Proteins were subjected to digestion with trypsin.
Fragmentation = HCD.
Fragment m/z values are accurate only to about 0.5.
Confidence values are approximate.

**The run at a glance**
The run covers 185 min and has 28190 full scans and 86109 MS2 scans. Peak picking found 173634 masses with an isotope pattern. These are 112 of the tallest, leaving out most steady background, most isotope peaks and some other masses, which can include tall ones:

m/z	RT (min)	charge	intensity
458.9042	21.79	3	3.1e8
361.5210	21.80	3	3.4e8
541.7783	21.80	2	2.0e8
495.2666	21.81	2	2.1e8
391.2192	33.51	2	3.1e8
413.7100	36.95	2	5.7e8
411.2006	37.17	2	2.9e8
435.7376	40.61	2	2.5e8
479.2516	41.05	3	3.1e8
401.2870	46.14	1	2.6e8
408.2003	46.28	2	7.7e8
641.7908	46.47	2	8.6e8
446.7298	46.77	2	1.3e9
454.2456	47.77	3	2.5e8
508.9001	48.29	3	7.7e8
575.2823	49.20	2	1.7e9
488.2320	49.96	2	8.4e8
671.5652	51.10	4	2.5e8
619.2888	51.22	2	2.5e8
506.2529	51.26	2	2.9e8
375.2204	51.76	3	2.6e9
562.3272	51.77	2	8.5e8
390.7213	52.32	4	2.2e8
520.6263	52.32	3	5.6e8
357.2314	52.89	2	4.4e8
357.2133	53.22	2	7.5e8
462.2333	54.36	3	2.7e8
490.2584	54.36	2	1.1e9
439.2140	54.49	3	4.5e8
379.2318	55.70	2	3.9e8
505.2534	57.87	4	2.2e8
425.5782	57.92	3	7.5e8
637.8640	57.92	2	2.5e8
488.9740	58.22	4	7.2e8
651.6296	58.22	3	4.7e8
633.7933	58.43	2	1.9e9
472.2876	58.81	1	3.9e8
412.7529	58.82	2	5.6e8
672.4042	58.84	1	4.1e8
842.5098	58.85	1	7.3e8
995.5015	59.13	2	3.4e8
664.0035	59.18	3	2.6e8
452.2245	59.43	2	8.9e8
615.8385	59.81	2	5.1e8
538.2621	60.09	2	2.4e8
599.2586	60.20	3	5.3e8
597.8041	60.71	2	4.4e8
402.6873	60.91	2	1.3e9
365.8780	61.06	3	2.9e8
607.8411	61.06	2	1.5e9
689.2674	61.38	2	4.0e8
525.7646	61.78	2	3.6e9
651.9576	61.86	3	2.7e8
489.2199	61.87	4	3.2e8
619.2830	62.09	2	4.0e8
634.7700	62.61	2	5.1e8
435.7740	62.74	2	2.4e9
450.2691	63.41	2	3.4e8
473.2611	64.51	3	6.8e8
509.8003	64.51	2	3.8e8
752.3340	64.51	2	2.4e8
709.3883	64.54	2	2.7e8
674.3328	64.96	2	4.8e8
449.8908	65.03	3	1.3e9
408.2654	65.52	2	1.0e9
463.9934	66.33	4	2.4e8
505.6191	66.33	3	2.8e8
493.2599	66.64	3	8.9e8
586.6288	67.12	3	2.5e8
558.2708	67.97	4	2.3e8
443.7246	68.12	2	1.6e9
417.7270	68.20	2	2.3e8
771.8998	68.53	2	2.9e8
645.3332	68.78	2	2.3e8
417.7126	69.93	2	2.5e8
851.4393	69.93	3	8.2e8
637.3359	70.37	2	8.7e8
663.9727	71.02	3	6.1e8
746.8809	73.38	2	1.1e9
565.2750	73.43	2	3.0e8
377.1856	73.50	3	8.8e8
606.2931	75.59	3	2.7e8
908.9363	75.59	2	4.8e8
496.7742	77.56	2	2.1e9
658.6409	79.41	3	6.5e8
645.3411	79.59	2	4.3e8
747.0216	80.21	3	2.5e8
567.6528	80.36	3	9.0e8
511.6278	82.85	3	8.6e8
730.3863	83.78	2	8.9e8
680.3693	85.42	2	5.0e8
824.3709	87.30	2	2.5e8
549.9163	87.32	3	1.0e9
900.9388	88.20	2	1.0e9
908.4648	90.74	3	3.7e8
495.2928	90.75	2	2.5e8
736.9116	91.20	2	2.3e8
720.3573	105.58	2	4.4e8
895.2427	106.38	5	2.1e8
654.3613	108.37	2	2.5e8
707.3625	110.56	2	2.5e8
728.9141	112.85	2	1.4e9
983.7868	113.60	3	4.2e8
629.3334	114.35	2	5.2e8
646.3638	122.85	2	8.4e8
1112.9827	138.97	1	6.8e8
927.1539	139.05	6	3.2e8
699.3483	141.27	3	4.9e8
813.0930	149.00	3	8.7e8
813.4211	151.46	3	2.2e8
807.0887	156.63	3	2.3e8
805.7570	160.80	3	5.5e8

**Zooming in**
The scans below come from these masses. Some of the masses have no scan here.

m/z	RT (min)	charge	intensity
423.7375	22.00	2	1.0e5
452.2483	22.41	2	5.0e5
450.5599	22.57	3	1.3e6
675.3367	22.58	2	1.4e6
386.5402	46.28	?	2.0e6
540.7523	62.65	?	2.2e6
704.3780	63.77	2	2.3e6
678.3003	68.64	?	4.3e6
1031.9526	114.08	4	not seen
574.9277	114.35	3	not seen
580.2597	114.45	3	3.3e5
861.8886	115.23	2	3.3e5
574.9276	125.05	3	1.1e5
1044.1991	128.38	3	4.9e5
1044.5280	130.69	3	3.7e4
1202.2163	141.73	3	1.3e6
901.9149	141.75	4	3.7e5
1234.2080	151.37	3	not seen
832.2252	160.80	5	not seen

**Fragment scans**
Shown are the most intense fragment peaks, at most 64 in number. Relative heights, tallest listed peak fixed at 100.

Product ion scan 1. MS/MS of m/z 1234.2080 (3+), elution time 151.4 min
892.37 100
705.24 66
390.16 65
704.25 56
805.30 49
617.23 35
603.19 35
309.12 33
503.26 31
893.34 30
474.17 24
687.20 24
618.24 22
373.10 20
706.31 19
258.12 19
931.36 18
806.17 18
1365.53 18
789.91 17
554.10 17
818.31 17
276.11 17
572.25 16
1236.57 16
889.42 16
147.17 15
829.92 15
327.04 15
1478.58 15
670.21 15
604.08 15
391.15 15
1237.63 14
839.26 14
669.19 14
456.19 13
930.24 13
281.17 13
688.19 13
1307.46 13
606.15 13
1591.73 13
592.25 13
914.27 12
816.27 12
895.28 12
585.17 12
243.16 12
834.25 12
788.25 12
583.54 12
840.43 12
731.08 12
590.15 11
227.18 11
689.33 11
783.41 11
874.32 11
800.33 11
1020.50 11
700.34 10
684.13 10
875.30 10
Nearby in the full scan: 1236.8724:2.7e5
Peptide candidates:
1. EGS[Phospho]AFEDDDM[Oxidation]LVSTTTSNLLLESEQSTSNLNEK	90%
Ions assigned: 147.17 = y1, 258.12 = y2-18, 276.11 = y2, 309.12 = y5^2, 327.04 = b4-98, 373.10 = y3-17, 390.16 = y3, 391.15 = y3 M+1, 474.17 = b5-98, 503.26 = y4, 554.10 = b5-18, 572.25 = b5, 603.19 = b6-98, 604.08 = b6-98 M+1, 617.23 = y5, 704.25 = y6, 788.25 = a7 or y7-17, 805.30 = y7, 806.17 = y7 M+1, 816.27 = b7, 874.32 = y8-18, 889.42 = b16-18^2, 892.37 = y8, 893.34 = y8 M+1, 931.36 = b8, 1020.50 = y9, 1236.57 = y11, 1237.63 = y11 M+1, 1307.46 = b12-98, 1365.53 = y12, 1478.58 = y13, 1591.73 = y14

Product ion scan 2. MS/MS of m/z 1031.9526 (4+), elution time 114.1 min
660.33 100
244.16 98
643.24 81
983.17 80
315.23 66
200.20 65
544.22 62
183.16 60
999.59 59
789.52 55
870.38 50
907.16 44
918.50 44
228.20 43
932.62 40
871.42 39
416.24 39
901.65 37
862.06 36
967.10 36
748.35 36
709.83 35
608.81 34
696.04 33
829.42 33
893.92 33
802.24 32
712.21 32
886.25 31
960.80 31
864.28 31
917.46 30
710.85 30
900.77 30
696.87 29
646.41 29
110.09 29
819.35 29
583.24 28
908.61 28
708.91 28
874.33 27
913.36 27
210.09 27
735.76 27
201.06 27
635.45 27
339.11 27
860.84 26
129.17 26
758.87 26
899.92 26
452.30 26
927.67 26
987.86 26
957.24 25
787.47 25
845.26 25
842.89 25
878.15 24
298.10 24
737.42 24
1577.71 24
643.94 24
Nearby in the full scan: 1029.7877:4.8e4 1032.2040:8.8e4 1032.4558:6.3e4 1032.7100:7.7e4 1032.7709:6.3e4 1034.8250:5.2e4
Peptide candidates:
1. EFEVKDPELEAQGDDMVC[Carbamidomethyl]DDPEAGEMTSENLVQTAPK selected as M+1	60%
2. EFEVKDPELEAQ[Deamidated]GDDMVC[Carbamidomethyl]DDPEAGEMTSENLVQTAPK	20%
Either deamidation, or the instrument picked a heavier isotope.
Ions assigned for the leading candidate: 129.17 = y1-18, 244.16 = y2, 298.10 = y3-17, 315.23 = y3, 416.24 = y4, 544.22 = y5, 608.81 = b10^2, 635.45 = b11-18^2, 643.24 = y6, 748.35 = b6, 845.26 = b7, 870.38 = y8, 901.65 = y17^2, 917.46 = b16^2, 967.10 = b17^2, 999.59 = y9

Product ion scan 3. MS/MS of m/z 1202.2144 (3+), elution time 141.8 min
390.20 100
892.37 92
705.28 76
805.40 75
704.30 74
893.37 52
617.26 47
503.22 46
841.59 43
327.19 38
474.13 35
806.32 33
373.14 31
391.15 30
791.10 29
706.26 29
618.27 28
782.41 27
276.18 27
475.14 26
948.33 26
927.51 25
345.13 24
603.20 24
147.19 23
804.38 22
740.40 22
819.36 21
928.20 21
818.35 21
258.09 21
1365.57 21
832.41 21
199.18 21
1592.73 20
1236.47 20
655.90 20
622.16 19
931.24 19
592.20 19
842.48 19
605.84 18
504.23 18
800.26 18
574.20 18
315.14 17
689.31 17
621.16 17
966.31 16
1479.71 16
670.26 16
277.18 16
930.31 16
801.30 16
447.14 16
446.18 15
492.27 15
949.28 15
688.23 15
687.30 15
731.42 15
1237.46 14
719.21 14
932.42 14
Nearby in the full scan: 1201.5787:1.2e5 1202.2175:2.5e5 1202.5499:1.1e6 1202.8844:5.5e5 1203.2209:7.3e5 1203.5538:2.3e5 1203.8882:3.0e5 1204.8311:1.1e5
Compared with scan 1, the neutral mass is about 95.98 Da lighter. Shared peaks include that scan's y3, y4, y5, y6, y7, y8, y11 and y12.
Peptide candidates:
1. EGSAFEDDDMLVSTTTSNLLLESEQSTSNLNEK	90%
Ions assigned: 147.19 = y1, 258.09 = y2-18, 276.18 = y2, 327.19 = b4-18, 345.13 = b4, 373.14 = y3-17, 390.20 = y3, 391.15 = y3 M+1, 474.13 = b5-18, 492.27 = b5, 503.22 = y4, 504.23 = y4 M+1, 603.20 = b6-18, 605.84 = b11^2, 617.26 = y5, 621.16 = b6, 687.30 = y6-17, 704.30 = y6, 805.40 = y7, 806.32 = y7 M+1, 841.59 = b16-18^2, 892.37 = y8, 893.37 = y8 M+1, 948.33 = b9-18, 949.28 = b9-18 M+1, 966.31 = b9, 1236.47 = y11, 1237.46 = y11 M+1, 1365.57 = y12, 1479.71 = b14-18

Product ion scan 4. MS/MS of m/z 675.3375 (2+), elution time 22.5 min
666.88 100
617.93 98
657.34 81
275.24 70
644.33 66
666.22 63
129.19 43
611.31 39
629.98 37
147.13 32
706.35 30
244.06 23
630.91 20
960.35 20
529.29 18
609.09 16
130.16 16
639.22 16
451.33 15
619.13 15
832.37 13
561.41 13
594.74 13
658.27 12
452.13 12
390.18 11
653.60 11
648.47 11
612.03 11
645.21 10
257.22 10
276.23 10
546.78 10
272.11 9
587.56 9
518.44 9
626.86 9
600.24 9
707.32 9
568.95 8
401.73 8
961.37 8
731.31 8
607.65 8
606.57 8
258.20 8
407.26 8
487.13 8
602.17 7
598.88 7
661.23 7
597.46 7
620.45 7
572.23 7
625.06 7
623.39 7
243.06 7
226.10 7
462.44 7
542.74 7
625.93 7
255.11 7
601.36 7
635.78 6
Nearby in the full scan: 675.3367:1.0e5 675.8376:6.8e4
Peptide candidates:
1. DRASVDSTQDKK	99%
Ions assigned: 129.19 = y1-18, 147.13 = y1, 244.06 = a2, 255.11 = b2-17, 257.22 = y2-18, 272.11 = b2, 275.24 = y2, 390.18 = y3, 518.44 = y4, 529.29 = b5, 617.93 = y11^2, 644.33 = b6, 645.21 = b6 M+1, 666.22 = p-18^2, 706.35 = y6, 707.32 = y6 M+1, 731.31 = b7, 832.37 = b8, 960.35 = b9, 961.37 = b9 M+1

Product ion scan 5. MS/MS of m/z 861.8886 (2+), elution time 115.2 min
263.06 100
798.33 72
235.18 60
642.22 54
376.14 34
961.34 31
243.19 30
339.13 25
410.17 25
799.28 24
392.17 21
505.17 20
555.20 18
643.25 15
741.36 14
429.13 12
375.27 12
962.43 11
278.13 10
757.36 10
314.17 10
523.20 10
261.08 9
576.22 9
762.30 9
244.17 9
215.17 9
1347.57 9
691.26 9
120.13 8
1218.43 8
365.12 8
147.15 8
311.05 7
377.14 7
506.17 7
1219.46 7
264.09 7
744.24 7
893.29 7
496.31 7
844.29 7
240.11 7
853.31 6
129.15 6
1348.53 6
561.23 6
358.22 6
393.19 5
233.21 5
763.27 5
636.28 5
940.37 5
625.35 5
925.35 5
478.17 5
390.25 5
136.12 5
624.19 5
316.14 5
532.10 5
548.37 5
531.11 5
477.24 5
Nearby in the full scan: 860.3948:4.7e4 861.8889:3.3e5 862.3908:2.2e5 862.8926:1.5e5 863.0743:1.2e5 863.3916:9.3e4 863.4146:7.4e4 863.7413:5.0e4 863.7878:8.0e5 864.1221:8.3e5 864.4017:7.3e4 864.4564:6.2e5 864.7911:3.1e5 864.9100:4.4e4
Peptide candidates:
1. DFLEADAYGVSYNMK	99%
Ions assigned: 120.13 = F immonium, 129.15 = y1-18, 136.12 = Y immonium, 147.15 = y1, 235.18 = a2, 261.08 = y2-17, 263.06 = b2, 278.13 = y2, 358.22 = b3-18, 376.14 = b3, 377.14 = b3 M+1, 392.17 = y3, 393.19 = y3 M+1, 477.24 = a4, 505.17 = b4, 506.17 = b4 M+1, 548.37 = a5, 555.20 = y4, 576.22 = b5, 624.19 = y5-18, 625.35 = y5-17, 642.22 = y5, 643.25 = y5 M+1, 691.26 = b6, 741.36 = y6, 744.24 = b7-18, 762.30 = b7, 763.27 = b7 M+1, 798.33 = y7, 799.28 = y7 M+1, 925.35 = b8, 961.34 = y8, 962.43 = y8 M+1, 1218.43 = y11, 1219.46 = y11 M+1, 1347.57 = y12, 1348.53 = y12 M+1

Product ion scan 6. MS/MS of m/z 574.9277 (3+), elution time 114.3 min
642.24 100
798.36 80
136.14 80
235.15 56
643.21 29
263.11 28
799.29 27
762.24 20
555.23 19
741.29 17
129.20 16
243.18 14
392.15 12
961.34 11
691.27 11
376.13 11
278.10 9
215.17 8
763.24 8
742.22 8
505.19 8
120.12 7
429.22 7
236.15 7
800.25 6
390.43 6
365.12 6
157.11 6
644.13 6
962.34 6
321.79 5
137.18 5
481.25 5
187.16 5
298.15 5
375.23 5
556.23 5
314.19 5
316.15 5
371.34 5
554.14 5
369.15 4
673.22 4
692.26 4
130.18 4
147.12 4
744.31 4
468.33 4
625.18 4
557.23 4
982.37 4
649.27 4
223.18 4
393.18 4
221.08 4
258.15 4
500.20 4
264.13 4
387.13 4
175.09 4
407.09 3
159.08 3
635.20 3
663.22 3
The same neutral mass as scan 5, in a different charge state. Recurring here: that scan's y1, y2, y3, y4, y5, y6, y7 and y8.
Peptide candidates:
1. DFLEADAYGVSYNMK	99%
Ions assigned: 120.12 = F immonium, 136.14 = Y immonium, 147.12 = y1, 235.15 = a2, 263.11 = b2, 278.10 = y2, 376.13 = b3, 392.15 = y3, 393.18 = y3 M+1, 481.25 = y8^2, 505.19 = b4, 555.23 = y4, 556.23 = y4 M+1, 625.18 = y5-17, 642.24 = y5, 643.21 = y5 M+1, 673.22 = b6-18, 691.27 = b6, 692.26 = b6 M+1, 741.29 = y6, 742.22 = y6 M+1, 744.31 = b7-18, 762.24 = b7, 763.24 = b7 M+1, 798.36 = y7, 799.29 = y7 M+1, 961.34 = y8, 962.34 = y8 M+1, 982.37 = b9

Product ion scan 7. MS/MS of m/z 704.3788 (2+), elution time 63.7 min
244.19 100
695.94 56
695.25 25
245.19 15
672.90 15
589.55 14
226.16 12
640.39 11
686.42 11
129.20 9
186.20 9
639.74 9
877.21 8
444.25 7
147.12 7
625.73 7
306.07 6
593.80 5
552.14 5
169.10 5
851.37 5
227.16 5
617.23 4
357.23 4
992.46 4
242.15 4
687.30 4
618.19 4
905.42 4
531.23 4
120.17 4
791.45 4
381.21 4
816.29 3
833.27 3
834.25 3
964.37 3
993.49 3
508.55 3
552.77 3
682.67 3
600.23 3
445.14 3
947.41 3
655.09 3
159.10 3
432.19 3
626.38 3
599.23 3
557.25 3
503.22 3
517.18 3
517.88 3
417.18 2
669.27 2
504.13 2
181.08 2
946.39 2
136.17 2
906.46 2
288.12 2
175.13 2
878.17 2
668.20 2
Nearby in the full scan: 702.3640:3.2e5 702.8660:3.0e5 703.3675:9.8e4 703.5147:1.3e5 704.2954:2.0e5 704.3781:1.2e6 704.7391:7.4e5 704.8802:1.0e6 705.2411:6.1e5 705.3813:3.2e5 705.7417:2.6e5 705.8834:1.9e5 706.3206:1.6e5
Peptide candidates:
1. ETK[Carbamidomethyl]SNSFISIPK	50%
2. [Carbamidomethyl]-ETKSNSFISIPK	15%
Positional isomers that this scan does not fully resolve.
Ions assigned for the leading candidate: 120.17 = F immonium, 129.20 = y1-18, 147.12 = y1, 226.16 = y2-18, 244.19 = y2, 357.23 = y3, 444.25 = y4, 445.14 = y4 M+1, 503.22 = b4, 589.55 = y10^2, 599.23 = b5-18, 600.23 = b5-17, 617.23 = b5, 639.74 = y11^2, 686.42 = y6-18, 695.25 = p-18^2, 791.45 = y7, 833.27 = b7-18, 851.37 = b7, 905.42 = y8, 906.46 = y8 M+1, 946.39 = b8-18, 947.41 = b8-17, 964.37 = b8, 992.46 = y9, 993.49 = y9 M+1

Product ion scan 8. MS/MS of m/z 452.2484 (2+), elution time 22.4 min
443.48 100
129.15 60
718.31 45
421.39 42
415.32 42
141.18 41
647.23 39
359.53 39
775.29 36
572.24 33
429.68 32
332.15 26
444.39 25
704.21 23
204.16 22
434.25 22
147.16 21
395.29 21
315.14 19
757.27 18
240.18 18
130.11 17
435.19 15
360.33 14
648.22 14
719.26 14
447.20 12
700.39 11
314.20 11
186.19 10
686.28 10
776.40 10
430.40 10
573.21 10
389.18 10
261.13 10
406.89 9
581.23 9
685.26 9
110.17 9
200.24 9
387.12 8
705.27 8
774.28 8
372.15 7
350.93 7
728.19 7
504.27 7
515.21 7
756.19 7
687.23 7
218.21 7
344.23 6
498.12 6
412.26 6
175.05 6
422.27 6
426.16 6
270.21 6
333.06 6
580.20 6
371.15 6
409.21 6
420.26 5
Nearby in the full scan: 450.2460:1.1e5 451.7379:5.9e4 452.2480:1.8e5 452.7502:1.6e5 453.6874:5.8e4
Peptide candidates:
1. K[Carbamidomethyl]ASLDQGK	40%
2. [Carbamidomethyl]-KASLDQGK	10%
Positional isomers that this scan does not fully resolve.
Ions assigned for the leading candidate: 129.15 = y1-18, 147.16 = y1, 204.16 = y2, 240.18 = b2-17, 314.20 = y3-18, 315.14 = y3-17 or y6-18^2, 332.15 = y3, 344.23 = b3, 359.53 = y7^2, 443.48 = p-18^2, 447.20 = y4, 572.24 = b5, 573.21 = b5 M+1, 647.23 = y6, 648.22 = y6 M+1, 700.39 = b6, 718.31 = y7, 719.26 = y7 M+1, 757.27 = b7

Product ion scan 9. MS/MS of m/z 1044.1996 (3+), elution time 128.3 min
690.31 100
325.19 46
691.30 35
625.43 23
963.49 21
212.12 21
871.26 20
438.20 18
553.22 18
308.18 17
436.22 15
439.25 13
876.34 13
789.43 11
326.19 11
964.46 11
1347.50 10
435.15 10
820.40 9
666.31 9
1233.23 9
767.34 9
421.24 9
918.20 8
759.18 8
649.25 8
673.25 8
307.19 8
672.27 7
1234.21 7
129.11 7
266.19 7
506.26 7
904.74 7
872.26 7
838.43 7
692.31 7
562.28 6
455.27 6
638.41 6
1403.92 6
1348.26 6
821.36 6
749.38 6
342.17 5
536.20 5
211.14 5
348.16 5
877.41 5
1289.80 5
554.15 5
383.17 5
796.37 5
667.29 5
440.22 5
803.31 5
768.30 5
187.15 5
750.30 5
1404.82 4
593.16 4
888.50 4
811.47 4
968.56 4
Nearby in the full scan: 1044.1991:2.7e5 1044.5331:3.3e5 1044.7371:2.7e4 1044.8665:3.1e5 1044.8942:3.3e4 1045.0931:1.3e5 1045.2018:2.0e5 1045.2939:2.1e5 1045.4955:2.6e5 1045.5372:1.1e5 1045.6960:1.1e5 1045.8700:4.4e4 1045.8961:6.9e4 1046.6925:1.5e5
Peptide candidates:
1. NPLLDLTALEDKPLDEGYGISSVPSASNSK	99%
Ions assigned: 129.11 = y1-18, 212.12 = b2, 307.19 = b3-18, 308.18 = b3-17, 325.19 = b3, 348.16 = y3, 421.24 = b4-17, 435.15 = y4, 438.20 = b4, 506.26 = y5, 536.20 = b5-17, 553.22 = b5, 554.15 = b5 M+1, 593.16 = y6, 649.25 = b6-17, 666.31 = b6, 667.29 = b6 M+1, 672.27 = y7-18, 673.25 = y7-17, 690.31 = y7, 691.30 = y7 M+1, 749.38 = b7-18, 767.34 = b7, 768.30 = b7 M+1, 789.43 = y8, 820.40 = b8-18, 838.43 = b8, 876.34 = y9, 877.41 = y9 M+1, 918.20 = b17^2, 963.49 = y10, 964.46 = y10 M+1, 968.56 = y19^2, 1233.23 = y24^2, 1289.80 = y25^2, 1347.50 = y26^2

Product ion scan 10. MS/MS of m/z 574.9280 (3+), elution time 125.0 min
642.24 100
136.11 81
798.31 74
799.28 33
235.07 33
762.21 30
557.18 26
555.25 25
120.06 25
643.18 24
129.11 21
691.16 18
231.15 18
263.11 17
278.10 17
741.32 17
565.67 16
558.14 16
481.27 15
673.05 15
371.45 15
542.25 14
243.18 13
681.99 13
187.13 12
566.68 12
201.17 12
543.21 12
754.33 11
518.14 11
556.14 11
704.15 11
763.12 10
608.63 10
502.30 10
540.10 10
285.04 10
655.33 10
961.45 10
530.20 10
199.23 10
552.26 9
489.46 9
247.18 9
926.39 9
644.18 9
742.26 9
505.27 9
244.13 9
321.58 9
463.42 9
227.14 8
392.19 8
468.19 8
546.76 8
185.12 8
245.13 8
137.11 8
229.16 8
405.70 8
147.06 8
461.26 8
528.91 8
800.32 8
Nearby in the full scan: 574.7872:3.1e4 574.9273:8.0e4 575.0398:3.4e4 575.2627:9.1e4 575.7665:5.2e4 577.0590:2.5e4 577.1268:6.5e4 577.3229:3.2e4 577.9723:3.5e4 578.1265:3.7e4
The same neutral mass as scan 5, in a different charge state, but 10 min later. The peaks in common include that scan's y1, y2, y3, y4, y5, y6, y7 and y8.
Peptide candidates:
1. DFLEADAYGVSYNMK	99%
Ions assigned: 120.06 = F immonium, 136.11 = Y immonium, 147.06 = y1, 235.07 = a2, 263.11 = b2, 278.10 = y2, 321.58 = y5^2, 392.19 = y3, 463.42 = b8^2, 481.27 = y8^2, 505.27 = b4, 555.25 = y4, 556.14 = y4 M+1, 642.24 = y5, 643.18 = y5 M+1, 691.16 = b6, 741.32 = y6, 742.26 = y6 M+1, 762.21 = b7, 763.12 = b7 M+1, 798.31 = y7, 799.28 = y7 M+1, 961.45 = y8

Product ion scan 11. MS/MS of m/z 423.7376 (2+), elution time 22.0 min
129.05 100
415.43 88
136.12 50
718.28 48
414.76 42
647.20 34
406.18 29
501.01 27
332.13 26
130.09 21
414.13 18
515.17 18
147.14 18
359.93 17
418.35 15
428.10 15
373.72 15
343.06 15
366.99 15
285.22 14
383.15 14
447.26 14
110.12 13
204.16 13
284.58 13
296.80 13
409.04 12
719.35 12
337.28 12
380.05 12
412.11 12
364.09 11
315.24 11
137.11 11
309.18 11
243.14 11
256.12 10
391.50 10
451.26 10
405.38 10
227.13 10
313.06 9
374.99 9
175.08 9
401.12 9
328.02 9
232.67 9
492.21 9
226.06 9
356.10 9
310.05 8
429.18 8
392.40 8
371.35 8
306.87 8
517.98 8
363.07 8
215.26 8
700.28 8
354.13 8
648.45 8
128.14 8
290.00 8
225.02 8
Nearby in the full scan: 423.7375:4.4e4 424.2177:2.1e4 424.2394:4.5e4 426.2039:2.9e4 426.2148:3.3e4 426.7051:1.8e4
Peptide candidates:
1. KASLDQGK	99%
Ions assigned: 129.05 = y1-18, 147.14 = y1, 204.16 = y2, 215.26 = y4-18^2, 332.13 = y3, 383.15 = b4-17, 414.76 = p-18^2, 447.26 = y4, 515.17 = b5, 647.20 = y6, 718.28 = y7, 719.35 = y7 M+1

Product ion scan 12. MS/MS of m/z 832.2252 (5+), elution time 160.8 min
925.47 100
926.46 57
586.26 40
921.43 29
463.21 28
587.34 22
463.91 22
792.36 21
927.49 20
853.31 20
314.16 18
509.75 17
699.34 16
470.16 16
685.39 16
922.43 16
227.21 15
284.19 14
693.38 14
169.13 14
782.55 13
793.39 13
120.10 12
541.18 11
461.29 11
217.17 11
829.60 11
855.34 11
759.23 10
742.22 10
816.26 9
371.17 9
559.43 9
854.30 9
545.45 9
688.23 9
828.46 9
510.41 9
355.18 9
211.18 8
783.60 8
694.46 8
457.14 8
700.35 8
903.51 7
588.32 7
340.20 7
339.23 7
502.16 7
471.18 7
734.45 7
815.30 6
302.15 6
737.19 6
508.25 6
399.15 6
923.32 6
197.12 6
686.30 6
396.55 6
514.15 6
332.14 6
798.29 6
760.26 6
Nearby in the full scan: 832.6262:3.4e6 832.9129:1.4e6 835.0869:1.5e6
Peptide candidates:
1. GLSHLGQVEPVPWADAFAGPEDDLDLGPFSLPELPLQTK selected as M+1	90%
Ions assigned: 120.10 = F immonium, 461.29 = b9^2, 463.21 = y8^2, 508.25 = b5, 509.75 = b10^2, 559.43 = b11^2, 586.26 = y5, 685.39 = y12^2, 693.38 = b7, 699.34 = y6, 700.35 = y6 M+1, 792.36 = b8, 793.39 = b8 M+1, 828.46 = y7, 829.60 = b16^2, 921.43 = b9, 922.43 = b9 M+1, 925.47 = y8, 926.46 = y8 M+1

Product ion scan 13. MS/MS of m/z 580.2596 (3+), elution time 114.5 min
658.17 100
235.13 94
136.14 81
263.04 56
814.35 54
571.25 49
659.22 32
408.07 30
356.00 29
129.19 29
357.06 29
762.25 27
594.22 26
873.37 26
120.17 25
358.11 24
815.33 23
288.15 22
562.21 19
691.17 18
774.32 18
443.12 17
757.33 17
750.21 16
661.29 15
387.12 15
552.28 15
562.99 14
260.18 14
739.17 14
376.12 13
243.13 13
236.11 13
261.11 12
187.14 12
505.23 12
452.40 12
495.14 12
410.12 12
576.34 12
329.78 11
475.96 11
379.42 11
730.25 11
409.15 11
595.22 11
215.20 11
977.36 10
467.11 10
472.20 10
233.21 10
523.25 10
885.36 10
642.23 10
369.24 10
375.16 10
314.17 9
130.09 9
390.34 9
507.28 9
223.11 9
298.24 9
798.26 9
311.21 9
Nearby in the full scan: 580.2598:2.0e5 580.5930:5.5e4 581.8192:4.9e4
Relative to scan 5, the neutral mass is about 15.99 Da heavier. Recurring here: scan 5's b2, b3, b4, b6 and b7. Moved by the same mass: scan 5's y3 to 408.07, y4 to 571.25, y5 to 658.17, y6 to 757.33, y7 to 814.35.
Peptide candidates:
1. DFLEADAYGVSYNM[Oxidation]K	99%
Ions assigned: 136.14 = Y immonium, 235.13 = a2, 263.04 = b2, 329.78 = y5^2, 376.12 = b3, 408.07 = y3, 409.15 = y3 M+1, 505.23 = b4, 571.25 = y4, 658.17 = y5, 659.22 = y5 M+1, 691.17 = b6, 757.33 = y6, 762.25 = b7, 814.35 = y7, 815.33 = y7 M+1, 977.36 = y8

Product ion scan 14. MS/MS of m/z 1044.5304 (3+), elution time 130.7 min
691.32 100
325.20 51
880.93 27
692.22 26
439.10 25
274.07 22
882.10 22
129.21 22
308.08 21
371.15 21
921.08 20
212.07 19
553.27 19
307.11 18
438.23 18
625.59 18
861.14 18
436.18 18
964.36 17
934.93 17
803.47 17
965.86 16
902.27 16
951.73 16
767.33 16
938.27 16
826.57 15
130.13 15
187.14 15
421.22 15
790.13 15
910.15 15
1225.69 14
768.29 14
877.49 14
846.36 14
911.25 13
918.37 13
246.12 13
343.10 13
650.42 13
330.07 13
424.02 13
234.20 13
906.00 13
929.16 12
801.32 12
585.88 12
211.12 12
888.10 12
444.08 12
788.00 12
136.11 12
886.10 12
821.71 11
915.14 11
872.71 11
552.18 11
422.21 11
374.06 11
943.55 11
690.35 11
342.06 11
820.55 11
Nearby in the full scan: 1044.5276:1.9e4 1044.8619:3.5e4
Relative to scan 9, this peptide measures about 0.99 Da heavier. The peaks in common include scan 9's b2, b3, b4 and b5.
Peptide candidates:
1. NPLLDLTALEDKPLDEGYGISSVPSASN[Deamidated]SK	85%
Ions assigned: 136.11 = Y immonium, 212.07 = b2, 234.20 = y2, 307.11 = b3-18, 325.20 = b3, 421.22 = b4-17, 436.18 = y4, 438.23 = b4, 553.27 = b5, 691.32 = y7, 692.22 = y7 M+1, 767.33 = b7 or b14^2, 877.49 = y9, 964.36 = y10

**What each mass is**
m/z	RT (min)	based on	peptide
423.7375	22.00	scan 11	KASLDQGK
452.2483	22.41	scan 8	K[Carbamidomethyl]ASLDQGK (only a guess)
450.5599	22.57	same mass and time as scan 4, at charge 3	DRASVDSTQDKK
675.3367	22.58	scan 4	DRASVDSTQDKK
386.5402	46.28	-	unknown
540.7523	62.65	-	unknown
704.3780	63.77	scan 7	ETK[Carbamidomethyl]SNSFISIPK (uncertain)
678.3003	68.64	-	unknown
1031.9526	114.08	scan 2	EFEVKDPELEAQGDDMVC[Carbamidomethyl]DDPEAGEMTSENLVQTAPK selected as M+1 (uncertain)
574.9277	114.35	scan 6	DFLEADAYGVSYNMK
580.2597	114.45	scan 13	DFLEADAYGVSYNM[Oxidation]K
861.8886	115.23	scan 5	DFLEADAYGVSYNMK
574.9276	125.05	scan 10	DFLEADAYGVSYNMK
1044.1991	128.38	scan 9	NPLLDLTALEDKPLDEGYGISSVPSASNSK
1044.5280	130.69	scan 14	NPLLDLTALEDKPLDEGYGISSVPSASN[Deamidated]SK
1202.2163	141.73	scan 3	EGSAFEDDDMLVSTTTSNLLLESEQSTSNLNEK
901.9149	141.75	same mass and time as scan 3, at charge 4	EGSAFEDDDMLVSTTTSNLLLESEQSTSNLNEK
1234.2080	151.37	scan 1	EGS[Phospho]AFEDDDM[Oxidation]LVSTTTSNLLLESEQSTSNLNEK
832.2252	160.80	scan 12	GLSHLGQVEPVPWADAFAGPEDDLDLGPFSLPELPLQTK selected as M+1